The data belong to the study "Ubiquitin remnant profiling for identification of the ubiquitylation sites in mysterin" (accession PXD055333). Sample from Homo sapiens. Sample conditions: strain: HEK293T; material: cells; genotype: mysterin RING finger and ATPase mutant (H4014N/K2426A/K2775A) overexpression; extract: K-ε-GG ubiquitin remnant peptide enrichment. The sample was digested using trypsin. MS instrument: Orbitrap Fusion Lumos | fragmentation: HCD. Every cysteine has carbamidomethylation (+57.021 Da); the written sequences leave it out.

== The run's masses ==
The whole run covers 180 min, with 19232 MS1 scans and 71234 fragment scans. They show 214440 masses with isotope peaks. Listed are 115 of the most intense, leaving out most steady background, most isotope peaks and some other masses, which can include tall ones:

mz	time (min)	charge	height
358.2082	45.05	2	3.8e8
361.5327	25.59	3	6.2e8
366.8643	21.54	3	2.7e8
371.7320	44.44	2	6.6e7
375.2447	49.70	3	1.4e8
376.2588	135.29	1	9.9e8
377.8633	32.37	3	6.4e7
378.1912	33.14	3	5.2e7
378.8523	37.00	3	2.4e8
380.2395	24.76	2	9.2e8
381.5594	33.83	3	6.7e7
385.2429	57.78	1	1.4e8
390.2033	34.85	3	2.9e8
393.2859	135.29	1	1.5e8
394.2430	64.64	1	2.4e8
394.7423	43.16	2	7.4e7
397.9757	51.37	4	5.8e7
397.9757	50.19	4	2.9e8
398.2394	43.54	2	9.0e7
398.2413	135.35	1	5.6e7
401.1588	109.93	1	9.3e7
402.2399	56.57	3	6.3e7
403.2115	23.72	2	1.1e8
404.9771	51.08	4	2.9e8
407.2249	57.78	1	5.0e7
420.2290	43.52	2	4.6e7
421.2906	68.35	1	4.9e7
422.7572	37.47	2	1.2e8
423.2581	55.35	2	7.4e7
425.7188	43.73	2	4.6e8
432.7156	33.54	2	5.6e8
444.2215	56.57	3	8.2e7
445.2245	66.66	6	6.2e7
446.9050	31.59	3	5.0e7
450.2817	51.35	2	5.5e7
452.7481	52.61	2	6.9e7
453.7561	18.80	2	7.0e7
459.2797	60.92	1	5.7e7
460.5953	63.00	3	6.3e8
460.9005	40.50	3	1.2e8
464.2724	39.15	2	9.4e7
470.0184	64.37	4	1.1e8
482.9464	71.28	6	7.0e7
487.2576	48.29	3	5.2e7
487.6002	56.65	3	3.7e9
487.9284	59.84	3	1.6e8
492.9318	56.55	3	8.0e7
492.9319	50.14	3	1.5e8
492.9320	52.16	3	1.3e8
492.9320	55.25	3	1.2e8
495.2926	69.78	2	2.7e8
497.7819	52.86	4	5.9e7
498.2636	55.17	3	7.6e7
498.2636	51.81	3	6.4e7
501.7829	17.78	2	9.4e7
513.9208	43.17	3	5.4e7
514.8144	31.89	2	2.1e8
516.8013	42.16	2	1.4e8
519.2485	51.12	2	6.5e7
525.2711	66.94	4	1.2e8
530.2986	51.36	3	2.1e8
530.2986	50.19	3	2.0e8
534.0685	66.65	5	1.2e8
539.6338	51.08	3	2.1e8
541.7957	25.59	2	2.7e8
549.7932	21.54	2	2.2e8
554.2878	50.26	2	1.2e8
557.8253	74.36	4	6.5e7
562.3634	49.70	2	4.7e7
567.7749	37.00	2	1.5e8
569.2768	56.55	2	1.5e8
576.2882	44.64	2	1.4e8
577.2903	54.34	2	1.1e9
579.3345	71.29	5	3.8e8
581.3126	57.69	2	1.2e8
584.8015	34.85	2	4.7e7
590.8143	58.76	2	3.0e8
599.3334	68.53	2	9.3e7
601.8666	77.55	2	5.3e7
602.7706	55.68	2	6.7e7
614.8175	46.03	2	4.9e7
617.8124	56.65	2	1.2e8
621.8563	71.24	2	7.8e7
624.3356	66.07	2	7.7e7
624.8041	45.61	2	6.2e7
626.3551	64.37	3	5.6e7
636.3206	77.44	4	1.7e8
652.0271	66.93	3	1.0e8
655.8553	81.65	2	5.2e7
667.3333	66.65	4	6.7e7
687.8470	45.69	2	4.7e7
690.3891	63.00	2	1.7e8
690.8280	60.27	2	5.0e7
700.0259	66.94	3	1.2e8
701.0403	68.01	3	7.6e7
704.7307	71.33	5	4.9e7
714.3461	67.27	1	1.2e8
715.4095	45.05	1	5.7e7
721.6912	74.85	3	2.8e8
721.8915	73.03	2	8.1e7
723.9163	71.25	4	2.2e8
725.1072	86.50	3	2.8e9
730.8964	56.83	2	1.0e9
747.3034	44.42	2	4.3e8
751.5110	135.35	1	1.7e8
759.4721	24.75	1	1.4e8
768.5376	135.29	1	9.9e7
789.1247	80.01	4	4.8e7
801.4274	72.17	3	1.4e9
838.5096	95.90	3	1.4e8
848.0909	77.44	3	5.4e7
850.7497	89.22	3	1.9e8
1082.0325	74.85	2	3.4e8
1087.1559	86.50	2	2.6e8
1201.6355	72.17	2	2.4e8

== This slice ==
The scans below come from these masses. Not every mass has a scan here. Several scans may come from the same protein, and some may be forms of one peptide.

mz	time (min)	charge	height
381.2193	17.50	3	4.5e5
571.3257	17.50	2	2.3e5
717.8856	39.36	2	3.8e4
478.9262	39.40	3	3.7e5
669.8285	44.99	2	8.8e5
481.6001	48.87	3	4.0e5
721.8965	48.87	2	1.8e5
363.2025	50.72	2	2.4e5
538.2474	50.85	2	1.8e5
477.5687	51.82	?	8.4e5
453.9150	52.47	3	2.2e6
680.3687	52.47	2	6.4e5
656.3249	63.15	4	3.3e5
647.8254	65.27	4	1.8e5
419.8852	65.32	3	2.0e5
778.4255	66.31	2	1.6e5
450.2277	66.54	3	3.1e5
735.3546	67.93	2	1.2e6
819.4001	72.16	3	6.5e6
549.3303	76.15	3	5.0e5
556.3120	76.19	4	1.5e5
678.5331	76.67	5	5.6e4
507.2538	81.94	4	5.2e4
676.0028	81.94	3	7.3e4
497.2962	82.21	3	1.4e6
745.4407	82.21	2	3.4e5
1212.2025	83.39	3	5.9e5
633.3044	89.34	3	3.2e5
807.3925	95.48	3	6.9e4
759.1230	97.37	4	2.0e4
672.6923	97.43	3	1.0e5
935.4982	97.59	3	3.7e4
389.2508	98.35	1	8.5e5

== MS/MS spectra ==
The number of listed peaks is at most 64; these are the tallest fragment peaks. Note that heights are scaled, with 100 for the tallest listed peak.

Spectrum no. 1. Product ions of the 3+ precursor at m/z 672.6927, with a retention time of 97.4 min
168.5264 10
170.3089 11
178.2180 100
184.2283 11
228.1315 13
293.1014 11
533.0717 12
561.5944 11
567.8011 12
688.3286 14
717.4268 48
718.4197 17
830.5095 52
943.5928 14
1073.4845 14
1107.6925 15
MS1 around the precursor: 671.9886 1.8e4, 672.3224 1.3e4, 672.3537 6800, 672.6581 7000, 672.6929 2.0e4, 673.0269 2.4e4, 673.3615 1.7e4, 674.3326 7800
Top hit: LNEFMAGFYIITNK[GG]LK 85%; alternatively LNEFMAGFYIITNKLK[GG] 5%
Protein: Structural maintenance of chromosomes protein 4 (SMC4, Q9NTJ3)
Explained peaks (best match):
717.4268  y5
830.5095  y6
943.5928  y7
228.1315  b2
1073.4845  b9

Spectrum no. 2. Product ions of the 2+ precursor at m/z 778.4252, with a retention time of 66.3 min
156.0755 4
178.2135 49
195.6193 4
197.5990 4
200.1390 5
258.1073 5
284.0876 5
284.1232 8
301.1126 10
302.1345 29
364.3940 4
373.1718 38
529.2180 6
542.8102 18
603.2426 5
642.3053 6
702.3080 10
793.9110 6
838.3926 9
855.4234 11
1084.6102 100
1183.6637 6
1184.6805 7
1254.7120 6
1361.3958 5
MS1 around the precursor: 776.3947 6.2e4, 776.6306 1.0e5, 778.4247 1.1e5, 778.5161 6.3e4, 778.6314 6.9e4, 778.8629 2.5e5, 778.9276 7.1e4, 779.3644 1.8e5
Top hit: [Acetyl]-STAAVPELK[GG]QISR 90%
Protein: Tudor-interacting repair regulator protein (NUDT16L1, Q9BRJ7)
Explained peaks:
1084.6102  y8
542.8102  y8(2+)
1254.7120  y10
302.1345  b3
373.1718  b4
284.1232  b3-H2O

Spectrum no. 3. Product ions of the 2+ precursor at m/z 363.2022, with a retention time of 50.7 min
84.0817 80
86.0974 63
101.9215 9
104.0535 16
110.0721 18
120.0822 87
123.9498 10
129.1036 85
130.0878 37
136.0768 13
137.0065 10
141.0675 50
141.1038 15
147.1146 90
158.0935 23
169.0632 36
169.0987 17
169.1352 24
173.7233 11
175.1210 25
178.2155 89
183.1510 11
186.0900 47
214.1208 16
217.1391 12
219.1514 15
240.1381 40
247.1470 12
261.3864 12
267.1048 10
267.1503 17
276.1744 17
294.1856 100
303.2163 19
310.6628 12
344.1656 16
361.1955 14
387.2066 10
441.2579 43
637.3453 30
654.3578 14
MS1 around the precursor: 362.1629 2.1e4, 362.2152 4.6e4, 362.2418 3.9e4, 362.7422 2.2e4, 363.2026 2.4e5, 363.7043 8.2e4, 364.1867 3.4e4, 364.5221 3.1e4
Top hit: unknown

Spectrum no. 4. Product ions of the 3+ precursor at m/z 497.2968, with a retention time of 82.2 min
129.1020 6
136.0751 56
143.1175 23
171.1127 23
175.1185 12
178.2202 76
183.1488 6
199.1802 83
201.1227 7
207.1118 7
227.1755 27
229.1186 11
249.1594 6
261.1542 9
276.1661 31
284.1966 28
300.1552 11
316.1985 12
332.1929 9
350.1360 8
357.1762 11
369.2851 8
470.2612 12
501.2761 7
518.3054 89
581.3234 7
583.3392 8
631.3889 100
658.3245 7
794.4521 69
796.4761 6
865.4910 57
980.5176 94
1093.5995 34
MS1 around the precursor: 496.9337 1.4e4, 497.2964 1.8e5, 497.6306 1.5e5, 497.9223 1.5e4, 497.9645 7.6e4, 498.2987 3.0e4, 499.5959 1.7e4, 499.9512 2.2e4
Top hit: ILGLLDAYLK[GG]TR 99%
Protein: Elongation factor 1-gamma (EEF1G, P26641)
Explained peaks:
175.1185  y1
276.1661  y2
518.3054  y3
631.3889  y4
316.1985  y4(2+)
794.4521  y5
865.4910  y6
980.5176  y7
1093.5995  y8
227.1755  b2
284.1966  b3
501.2761  y3-NH3
199.1802  a2
143.1175  LG-CO internal
171.1127  LG internal
201.1227  LD-CO internal
229.1186  LD internal
300.1552  LDA internal
350.1360  DAY internal
136.0751  immonium Y

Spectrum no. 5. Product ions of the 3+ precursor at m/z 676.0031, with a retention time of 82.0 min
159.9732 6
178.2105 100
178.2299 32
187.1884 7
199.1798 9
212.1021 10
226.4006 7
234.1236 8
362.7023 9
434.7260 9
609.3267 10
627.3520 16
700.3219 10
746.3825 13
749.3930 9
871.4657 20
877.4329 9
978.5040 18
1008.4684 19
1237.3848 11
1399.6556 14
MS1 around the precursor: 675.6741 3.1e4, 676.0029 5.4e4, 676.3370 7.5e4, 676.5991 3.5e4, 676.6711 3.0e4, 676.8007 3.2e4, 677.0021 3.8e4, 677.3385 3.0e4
Top hit: KAQDALPFFMMHLGYEK 90%
Protein: Cytoskeleton-associated protein 5 (CKAP5, Q14008)
Explained peaks:
609.3267  y5
746.3825  y6
877.4329  y7
1008.4684  y8
1399.6556  y11
700.3219  y11(2+)
627.3520  b6
362.7023  b7(2+)
871.4657  b8

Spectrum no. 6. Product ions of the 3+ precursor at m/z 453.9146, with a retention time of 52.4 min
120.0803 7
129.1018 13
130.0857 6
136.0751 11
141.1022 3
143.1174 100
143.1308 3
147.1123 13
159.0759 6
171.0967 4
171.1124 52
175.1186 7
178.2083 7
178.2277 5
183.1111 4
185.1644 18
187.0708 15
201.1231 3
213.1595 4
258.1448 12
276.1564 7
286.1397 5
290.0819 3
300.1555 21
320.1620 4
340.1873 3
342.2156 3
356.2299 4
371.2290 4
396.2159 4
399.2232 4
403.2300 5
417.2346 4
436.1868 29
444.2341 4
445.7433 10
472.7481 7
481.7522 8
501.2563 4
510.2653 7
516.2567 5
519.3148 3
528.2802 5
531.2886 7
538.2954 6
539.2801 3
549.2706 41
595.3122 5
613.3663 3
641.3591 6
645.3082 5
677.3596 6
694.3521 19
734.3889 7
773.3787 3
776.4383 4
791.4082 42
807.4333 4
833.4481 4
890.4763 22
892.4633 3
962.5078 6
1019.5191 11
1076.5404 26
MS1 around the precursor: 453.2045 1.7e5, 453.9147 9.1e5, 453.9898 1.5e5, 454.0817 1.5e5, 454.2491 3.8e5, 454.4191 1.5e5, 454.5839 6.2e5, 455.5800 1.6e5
Top hit: AVLGEVK[GG]LCEK 99%
Protein: Elongation factor 1-gamma (EEF1G, P26641)
Explained peaks:
147.1123  y1
276.1564  y2
436.1868  y3
549.2706  y4
791.4082  y5
890.4763  y6
445.7433  y6(2+)
1019.5191  y7
510.2653  y7(2+)
1076.5404  y8
595.3122  y9(2+)
171.1124  b2
129.1018  y1-H2O
130.0857  y1-NH3
258.1448  y2-H2O
501.2563  y7-H2O(2+)
143.1174  a2
159.0759  GE-CO internal
185.1644  VL-CO internal
187.0708  GE internal
213.1595  VL internal
286.1397  GEV internal
290.0819  CE internal
300.1555  LGE internal
342.2156  VK[GG] internal
356.2299  K[GG]L internal
399.2232  VLGE internal
516.2567  K[GG]LC internal
528.2802  GEVK[GG] internal

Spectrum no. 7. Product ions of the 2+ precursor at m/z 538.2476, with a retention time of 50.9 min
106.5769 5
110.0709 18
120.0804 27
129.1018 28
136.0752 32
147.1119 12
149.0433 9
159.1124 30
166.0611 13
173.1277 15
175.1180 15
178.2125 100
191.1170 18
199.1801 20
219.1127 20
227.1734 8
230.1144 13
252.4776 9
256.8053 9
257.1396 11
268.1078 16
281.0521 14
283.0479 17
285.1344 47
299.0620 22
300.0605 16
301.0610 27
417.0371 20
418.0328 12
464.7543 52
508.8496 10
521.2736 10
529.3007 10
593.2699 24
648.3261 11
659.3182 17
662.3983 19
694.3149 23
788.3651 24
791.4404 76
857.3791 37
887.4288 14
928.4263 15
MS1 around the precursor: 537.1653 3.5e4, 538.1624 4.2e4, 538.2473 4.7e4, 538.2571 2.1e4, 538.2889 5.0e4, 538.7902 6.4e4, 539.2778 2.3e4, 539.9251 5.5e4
Top hit: FAYTGTEMR 99%
Protein: Lys-63-specific deubiquitinase BRCC36 (BRCC3, P46736)
Explained peaks:
175.1180  y1
593.2699  y5
694.3149  y6
857.3791  y7
928.4263  y8
219.1127  b2
191.1170  a2
120.0804  immonium F
136.0752  immonium Y

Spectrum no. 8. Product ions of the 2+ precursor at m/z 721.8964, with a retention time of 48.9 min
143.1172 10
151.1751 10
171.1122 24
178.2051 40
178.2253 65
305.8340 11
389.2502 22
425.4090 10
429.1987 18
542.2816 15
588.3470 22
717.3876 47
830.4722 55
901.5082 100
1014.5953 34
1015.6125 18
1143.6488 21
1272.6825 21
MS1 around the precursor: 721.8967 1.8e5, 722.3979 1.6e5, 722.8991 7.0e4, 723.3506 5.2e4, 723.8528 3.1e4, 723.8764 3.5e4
Top hit: VAEELALEQAK[GG]K 85%; alternatively VAEELALEQAKK[GG] 15%
Protein: MICOS complex subunit MIC19 (CHCHD3, Q9NX63)
Explained peaks (best match):
389.2502  y2
588.3470  y4
717.3876  y5
830.4722  y6
901.5082  y7
1014.5953  y8
1143.6488  y9
1272.6825  y10
171.1122  b2
429.1987  b4
542.2816  b5
143.1172  a2

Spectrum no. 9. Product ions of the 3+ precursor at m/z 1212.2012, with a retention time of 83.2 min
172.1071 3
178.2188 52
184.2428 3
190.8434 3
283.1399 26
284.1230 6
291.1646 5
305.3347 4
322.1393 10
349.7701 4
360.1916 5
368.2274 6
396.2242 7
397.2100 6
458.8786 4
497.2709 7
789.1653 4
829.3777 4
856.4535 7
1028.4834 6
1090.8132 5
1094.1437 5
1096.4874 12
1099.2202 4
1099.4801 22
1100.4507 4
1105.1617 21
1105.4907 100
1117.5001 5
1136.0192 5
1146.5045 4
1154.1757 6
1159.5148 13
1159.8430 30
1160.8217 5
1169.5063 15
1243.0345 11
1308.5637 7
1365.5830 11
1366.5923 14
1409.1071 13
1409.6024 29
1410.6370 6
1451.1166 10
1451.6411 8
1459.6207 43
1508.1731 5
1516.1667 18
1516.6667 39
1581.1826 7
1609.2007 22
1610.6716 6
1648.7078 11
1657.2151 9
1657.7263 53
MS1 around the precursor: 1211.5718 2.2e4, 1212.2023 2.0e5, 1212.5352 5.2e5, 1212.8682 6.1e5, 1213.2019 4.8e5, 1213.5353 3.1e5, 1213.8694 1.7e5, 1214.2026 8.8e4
Top hit: no peptide assigned

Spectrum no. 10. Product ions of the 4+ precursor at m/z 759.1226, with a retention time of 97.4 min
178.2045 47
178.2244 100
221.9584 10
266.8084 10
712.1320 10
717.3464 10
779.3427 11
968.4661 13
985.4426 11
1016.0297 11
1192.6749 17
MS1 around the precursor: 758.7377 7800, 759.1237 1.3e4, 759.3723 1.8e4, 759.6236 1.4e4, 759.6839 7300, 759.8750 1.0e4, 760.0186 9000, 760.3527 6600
Top hit: LHDVNSDGFLDEQELEALFTK[GG]ELEK 50%; alternatively LHDVNSDGFLDEQELEALFTKELEK[GG] 10%
Protein: Nucleobindin-2 (NUCB2, P80303), if the peptide is right
Explained peaks (best match):
1192.6749  y9
968.4661  y15(2+)
985.4426  b9
1016.0297  y16-H2O(2+)

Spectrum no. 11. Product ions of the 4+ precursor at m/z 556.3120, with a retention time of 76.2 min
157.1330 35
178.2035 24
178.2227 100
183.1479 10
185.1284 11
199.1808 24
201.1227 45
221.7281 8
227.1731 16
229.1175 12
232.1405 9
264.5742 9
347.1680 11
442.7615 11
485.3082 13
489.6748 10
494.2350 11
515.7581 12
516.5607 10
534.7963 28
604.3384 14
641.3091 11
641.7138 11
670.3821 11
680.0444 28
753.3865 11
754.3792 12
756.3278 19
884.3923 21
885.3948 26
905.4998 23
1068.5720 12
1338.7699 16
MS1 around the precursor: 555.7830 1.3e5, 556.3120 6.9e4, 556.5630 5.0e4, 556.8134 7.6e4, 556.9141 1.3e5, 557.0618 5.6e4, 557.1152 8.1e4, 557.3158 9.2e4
Top hit: ALDIDLDKPLADSEKLPIQK 60%
Protein: AP-3 complex subunit delta-1 (AP3D1, O14617), if the peptide is right
Explained peaks:
485.3082  y4
1338.7699  y12
905.4998  y16(2+)
680.0444  y18(3+)
185.1284  b2
157.1330  a2

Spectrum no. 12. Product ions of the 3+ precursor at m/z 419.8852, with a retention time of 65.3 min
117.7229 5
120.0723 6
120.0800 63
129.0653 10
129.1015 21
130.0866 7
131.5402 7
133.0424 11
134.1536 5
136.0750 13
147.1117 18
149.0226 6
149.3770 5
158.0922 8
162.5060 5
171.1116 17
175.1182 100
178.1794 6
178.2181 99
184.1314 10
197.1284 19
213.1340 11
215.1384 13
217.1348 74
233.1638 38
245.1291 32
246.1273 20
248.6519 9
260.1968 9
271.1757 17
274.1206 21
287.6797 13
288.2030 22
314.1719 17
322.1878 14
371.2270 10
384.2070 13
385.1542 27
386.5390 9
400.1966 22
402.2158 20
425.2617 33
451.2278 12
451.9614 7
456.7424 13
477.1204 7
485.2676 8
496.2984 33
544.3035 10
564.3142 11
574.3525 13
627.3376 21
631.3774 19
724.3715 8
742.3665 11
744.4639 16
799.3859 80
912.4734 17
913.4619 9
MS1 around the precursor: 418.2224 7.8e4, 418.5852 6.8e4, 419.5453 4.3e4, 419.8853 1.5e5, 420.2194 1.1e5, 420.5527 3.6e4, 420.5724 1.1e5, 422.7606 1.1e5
Top hit: TPFLGDMAHIR 99%
Protein: 5'-nucleotidase domain-containing protein 2 (NT5DC2, Q9H857)
Explained peaks:
175.1182  y1
288.2030  y2
425.2617  y3
213.1340  y3(2+)
496.2984  y4
248.6519  y4(2+)
627.3376  y5
314.1719  y5(2+)
742.3665  y6
799.3859  y7
400.1966  y7(2+)
912.4734  y8
456.7424  y8(2+)
158.0922  y1-NH3
271.1757  y2-NH3
171.1116  a2
217.1348  PF-CO internal
245.1291  PF internal
322.1878  AHI internal
120.0800  immonium F

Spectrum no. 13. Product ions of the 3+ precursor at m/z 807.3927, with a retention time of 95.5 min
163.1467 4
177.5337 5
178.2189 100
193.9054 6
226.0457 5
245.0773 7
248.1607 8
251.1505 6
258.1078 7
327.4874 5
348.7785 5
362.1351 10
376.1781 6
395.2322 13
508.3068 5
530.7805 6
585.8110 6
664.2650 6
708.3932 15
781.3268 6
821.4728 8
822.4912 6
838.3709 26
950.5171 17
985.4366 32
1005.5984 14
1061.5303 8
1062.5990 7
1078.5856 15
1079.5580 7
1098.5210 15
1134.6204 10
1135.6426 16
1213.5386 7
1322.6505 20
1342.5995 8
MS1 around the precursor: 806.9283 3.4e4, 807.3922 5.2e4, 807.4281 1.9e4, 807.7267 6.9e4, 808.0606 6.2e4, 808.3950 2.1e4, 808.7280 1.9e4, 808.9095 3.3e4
Top hit: LHDVNSDGFLDEQELEALFTK 99%
Protein: Nucleobindin-2 (NUCB2, P80303)
Explained peaks:
248.1607  y2
395.2322  y3
508.3068  y4
708.3932  y6
821.4728  y7
950.5171  y8
1078.5856  y9
1322.6505  y11
251.1505  b2
838.3709  b8
985.4366  b9
1098.5210  b10
1213.5386  b11
1342.5995  b12
530.7805  y9-H2O(2+)
245.0773  DE internal
258.1078  EQ internal

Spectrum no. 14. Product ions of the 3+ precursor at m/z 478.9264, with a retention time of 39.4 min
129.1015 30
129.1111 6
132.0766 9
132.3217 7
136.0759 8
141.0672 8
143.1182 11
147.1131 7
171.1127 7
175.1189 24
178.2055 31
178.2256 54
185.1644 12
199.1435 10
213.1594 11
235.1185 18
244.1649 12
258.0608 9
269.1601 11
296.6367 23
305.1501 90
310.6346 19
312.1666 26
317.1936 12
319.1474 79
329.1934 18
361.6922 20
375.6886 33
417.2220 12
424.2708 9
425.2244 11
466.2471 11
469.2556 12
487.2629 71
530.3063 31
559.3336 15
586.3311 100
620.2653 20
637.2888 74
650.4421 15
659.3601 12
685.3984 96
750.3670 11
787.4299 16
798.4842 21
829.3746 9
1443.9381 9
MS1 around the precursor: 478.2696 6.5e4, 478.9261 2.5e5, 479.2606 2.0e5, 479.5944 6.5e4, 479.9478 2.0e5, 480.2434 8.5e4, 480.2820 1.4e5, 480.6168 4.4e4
Top hit: KNCPHIVVGTPGR 99%
Protein: Spliceosome RNA helicase DDX39B (DDX39B, Q13838)
Explained peaks:
175.1189  y1
329.1934  y3
487.2629  y5
586.3311  y6
685.3984  y7
798.4842  y8
637.2888  b5
319.1474  b5(2+)
750.3670  b6
375.6886  b6(2+)
425.2244  b7(2+)
312.1666  y3-NH3
469.2556  y5-H2O
620.2653  b5-NH3
310.6346  b5-NH3(2+)
466.2471  b8-NH3(2+)
185.1644  IV-CO internal
199.1435  VV internal
213.1594  IV internal
235.1185  PH internal

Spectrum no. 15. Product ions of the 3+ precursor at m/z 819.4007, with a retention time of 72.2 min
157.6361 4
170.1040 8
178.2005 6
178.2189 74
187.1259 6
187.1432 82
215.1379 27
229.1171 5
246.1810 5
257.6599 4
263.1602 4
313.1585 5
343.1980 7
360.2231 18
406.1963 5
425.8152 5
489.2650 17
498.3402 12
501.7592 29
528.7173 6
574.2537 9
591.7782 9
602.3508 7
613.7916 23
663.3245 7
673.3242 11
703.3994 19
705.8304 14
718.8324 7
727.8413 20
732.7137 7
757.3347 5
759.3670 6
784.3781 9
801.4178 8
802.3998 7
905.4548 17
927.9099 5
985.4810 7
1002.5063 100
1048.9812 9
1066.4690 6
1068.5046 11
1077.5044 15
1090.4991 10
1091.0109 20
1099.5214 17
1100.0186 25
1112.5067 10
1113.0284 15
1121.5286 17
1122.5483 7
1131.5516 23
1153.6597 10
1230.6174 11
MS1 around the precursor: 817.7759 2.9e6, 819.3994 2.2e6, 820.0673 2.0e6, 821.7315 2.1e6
Top hit: unknown

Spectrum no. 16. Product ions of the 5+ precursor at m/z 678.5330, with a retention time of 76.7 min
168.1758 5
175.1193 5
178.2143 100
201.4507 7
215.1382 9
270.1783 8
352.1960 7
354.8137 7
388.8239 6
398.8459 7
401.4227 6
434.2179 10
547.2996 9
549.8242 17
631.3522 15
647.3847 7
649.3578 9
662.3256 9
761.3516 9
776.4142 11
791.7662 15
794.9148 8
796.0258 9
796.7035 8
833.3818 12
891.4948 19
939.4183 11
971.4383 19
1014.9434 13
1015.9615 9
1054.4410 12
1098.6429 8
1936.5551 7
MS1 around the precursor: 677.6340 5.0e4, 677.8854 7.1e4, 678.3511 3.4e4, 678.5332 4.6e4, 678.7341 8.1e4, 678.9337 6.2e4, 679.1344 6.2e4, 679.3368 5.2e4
Top hit: HLTPVTLELGGK[GG]SPCYIDKDCDLDIVCR 90%
Protein: Aldehyde dehydrogenase family 3 member A2 (ALDH3A2, P51648)
Explained peaks:
175.1193  y1
434.2179  y3
547.2996  y4
662.3256  y5
761.3516  y12(2+)
971.4383  y15(2+)
1014.9434  y16(2+)
833.3818  y20(3+)
352.1960  b3
649.3578  b6
891.4948  b8
631.3522  b6-H2O

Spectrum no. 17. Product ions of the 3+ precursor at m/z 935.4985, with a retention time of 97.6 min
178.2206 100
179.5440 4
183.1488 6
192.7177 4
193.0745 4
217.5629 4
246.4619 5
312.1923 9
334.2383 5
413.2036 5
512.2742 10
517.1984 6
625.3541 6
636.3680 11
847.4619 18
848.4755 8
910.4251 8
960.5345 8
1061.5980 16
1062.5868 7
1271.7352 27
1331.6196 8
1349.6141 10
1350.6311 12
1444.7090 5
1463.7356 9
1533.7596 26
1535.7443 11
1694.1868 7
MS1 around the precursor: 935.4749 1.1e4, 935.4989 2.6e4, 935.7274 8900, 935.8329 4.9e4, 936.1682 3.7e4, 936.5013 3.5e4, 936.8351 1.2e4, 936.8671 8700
Top hit: unidentified

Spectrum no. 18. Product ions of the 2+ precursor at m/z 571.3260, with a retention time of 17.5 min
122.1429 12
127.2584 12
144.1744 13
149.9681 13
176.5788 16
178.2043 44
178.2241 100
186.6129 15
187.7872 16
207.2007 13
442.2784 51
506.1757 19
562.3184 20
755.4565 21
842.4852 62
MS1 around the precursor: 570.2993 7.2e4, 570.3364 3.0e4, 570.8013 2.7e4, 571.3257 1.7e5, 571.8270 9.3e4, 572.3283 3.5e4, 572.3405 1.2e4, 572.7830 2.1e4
Top hit: GK[GG]SGQKPGLR 90%
Protein: Vitamin K-dependent gamma-carboxylase (GGCX, P38435)
Explained peaks:
442.2784  y4
755.4565  y7
842.4852  y8
562.3184  precursor-H2O(2+)

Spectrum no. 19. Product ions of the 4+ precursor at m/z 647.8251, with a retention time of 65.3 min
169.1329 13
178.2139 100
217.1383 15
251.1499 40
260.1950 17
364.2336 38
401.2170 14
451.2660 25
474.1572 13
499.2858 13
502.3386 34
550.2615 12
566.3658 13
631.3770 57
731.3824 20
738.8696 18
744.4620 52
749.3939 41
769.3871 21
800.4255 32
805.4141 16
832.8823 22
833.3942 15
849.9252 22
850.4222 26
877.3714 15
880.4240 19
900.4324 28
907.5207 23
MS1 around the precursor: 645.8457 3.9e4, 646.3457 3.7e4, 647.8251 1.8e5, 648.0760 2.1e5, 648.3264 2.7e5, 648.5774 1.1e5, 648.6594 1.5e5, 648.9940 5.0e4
Top hit: LHISPSNMTNQNTNEYLEK[GG]IK 99%
Protein: Histone deacetylase 1 (HDAC1, Q13547)
Explained peaks:
260.1950  y2
502.3386  y3
631.3770  y4
744.4620  y5
907.5207  y6
251.1499  b2
364.2336  b3
451.2660  b4
749.3939  b7
738.8696  y11-NH3(2+)
731.3824  b7-H2O

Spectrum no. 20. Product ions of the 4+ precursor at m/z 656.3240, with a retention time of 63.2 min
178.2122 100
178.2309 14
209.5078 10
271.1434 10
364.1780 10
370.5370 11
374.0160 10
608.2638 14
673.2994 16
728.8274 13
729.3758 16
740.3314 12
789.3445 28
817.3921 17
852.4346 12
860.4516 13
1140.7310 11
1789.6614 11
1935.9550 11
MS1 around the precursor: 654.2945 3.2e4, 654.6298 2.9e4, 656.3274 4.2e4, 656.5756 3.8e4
Top hit: RYESHPVCADLQAK[GG]ILQCYR picked at isotope +1 60%
Protein: MICOS complex subunit MIC19 (CHCHD3, Q9NX63), if the peptide is right
Explained peaks:
852.4346  y6
673.2994  b5
608.2638  b10(2+)
728.8274  b12(2+)

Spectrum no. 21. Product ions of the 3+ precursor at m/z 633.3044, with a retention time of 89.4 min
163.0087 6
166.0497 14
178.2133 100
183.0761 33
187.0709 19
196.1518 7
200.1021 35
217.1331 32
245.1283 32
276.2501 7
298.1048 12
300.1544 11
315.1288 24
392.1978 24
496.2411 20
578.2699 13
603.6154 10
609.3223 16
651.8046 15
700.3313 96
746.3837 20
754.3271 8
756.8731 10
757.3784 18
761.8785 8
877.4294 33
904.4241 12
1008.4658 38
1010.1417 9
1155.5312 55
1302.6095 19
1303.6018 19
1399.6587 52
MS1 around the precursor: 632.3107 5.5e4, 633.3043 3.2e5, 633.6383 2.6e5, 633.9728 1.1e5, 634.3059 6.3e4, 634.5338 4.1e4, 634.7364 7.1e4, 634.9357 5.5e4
Compared with scan 5, the neutral mass is about 128.10 Da lighter. The peaks in common include scan 5's y5, y6, y7, y8, y11 and y11(2+).
Top hit: AQDALPFFMMHLGYEK 99%
Protein: Cytoskeleton-associated protein 5 (CKAP5, Q14008)
Explained peaks:
496.2411  y4
609.3223  y5
746.3837  y6
877.4294  y7
1008.4658  y8
1155.5312  y9
578.2699  y9(2+)
1302.6095  y10
651.8046  y10(2+)
1399.6587  y11
700.3313  y11(2+)
756.8731  y12(2+)
200.1021  b2
315.1288  b3
183.0761  b2-NH3
298.1048  b3-NH3
187.0709  DA internal
217.1331  PF-CO internal
245.1283  PF internal
300.1544  DAL internal
392.1978  PFF internal
757.3784  y12(2+) iso1
1303.6018  y10 iso1

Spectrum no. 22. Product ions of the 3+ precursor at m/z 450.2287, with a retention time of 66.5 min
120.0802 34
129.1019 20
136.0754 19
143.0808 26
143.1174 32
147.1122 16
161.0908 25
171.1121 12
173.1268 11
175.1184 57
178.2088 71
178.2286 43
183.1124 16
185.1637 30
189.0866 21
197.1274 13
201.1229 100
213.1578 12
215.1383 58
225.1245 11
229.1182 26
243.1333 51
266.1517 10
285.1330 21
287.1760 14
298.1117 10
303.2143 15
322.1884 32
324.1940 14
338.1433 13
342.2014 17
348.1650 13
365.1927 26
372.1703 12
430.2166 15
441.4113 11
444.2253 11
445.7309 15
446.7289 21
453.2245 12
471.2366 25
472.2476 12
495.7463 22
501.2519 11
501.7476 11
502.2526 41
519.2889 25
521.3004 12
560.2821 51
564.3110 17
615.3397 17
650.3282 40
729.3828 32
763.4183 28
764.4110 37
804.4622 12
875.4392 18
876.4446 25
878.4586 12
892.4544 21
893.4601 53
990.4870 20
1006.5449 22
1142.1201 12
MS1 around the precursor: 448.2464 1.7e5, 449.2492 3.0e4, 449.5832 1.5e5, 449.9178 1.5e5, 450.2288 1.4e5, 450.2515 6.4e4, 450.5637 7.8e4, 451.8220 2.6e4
Top hit: STGLNFNLHW[Trp->Kynurenin]R 90%
Protein: Histone PARylation factor 1 (HPF1, Q9NWY4)
Explained peaks:
175.1184  y1
365.1927  y2
502.2526  y3
615.3397  y4
729.3828  y5
876.4446  y6
990.4870  y7
495.7463  y7(2+)
189.0866  b2
348.1650  y2-NH3
430.2166  y6-NH3(2+)
161.0908  a2
444.2253  precursor-H2O(3+)
120.0802  immonium F

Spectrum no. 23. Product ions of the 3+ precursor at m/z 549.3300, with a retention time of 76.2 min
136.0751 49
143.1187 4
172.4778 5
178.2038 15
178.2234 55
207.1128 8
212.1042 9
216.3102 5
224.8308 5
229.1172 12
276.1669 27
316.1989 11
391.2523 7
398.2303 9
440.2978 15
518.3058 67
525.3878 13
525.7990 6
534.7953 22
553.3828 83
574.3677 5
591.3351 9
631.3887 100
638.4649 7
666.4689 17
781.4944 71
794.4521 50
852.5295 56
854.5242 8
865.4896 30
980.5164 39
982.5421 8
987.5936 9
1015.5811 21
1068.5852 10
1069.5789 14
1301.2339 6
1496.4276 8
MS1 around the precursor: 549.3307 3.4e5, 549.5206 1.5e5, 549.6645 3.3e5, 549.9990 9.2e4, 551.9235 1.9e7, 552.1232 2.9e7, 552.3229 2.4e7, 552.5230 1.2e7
Compared with scan 4, the neutral mass is about 156.10 Da heavier. Recurring here: scan 4's y2, y3, y4, y4(2+), y5, y6 and y7. Moved by the same mass: that scan's b3 to 440.2978 (b4 here).
Top hit: RILGLLDAYLK[GG]TR 99%
Protein: Elongation factor 1-gamma (EEF1G, P26641)
Explained peaks:
276.1669  y2
518.3058  y3
631.3887  y4
316.1989  y4(2+)
794.4521  y5
865.4896  y6
980.5164  y7
440.2978  b4
553.3828  b5
666.4689  b6
781.4944  b7
391.2523  b7(2+)
852.5295  b8
525.3878  a5
229.1172  LD internal
136.0751  immonium Y

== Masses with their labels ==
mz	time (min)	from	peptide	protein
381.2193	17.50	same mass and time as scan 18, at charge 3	GK[GG]SGQKPGLR	GGCX
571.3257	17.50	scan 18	GK[GG]SGQKPGLR	GGCX
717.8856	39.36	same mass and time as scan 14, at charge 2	KNCPHIVVGTPGR	DDX39B
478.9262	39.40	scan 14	KNCPHIVVGTPGR	DDX39B
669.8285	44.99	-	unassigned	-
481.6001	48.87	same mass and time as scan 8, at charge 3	VAEELALEQAK[GG]K (site uncertain)	CHCHD3
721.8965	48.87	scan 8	VAEELALEQAK[GG]K (site uncertain)	CHCHD3
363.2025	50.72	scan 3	unassigned	-
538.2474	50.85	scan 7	FAYTGTEMR	BRCC3
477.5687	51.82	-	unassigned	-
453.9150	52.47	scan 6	AVLGEVK[GG]LCEK	EEF1G
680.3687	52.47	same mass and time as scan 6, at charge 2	AVLGEVK[GG]LCEK	EEF1G
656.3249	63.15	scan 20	RYESHPVCADLQAK[GG]ILQCYR picked at isotope +1 (uncertain)	CHCHD3, if the peptide is right
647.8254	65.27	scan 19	LHISPSNMTNQNTNEYLEK[GG]IK	HDAC1
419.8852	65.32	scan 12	TPFLGDMAHIR	NT5DC2
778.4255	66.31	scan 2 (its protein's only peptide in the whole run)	[Acetyl]-STAAVPELK[GG]QISR	NUDT16L1 (rests on one peptide)
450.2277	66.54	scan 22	STGLNFNLHW[Trp->Kynurenin]R	HPF1
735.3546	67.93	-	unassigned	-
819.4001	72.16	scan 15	unassigned	-
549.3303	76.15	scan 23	RILGLLDAYLK[GG]TR	EEF1G
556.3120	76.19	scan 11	ALDIDLDKPLADSEKLPIQK (uncertain)	AP3D1, if the peptide is right
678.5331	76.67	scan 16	HLTPVTLELGGK[GG]SPCYIDKDCDLDIVCR	ALDH3A2
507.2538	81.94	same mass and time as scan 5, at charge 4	KAQDALPFFMMHLGYEK	CKAP5
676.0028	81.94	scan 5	KAQDALPFFMMHLGYEK	CKAP5
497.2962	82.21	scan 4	ILGLLDAYLK[GG]TR	EEF1G
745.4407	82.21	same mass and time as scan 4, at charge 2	ILGLLDAYLK[GG]TR	EEF1G
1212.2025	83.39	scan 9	unassigned	-
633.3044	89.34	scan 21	AQDALPFFMMHLGYEK	CKAP5
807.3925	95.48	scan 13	LHDVNSDGFLDEQELEALFTK	NUCB2
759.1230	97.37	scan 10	LHDVNSDGFLDEQELEALFTK[GG]ELEK (only a guess)	NUCB2, if the peptide is right
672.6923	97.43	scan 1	LNEFMAGFYIITNK[GG]LK (site uncertain)	SMC4
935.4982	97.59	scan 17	unassigned	-
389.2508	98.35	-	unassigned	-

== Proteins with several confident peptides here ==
- Scans 4, 6 and 23: 3 peptides of Elongation factor 1-gamma (EEF1G, P26641). These scans cover residues 137-149 and 202-212 of its 437 residues.
- Scans 5 and 21: 2 peptides of Cytoskeleton-associated protein 5 (CKAP5, Q14008). These scans cover residues 1037-1053 of its 2032 residues.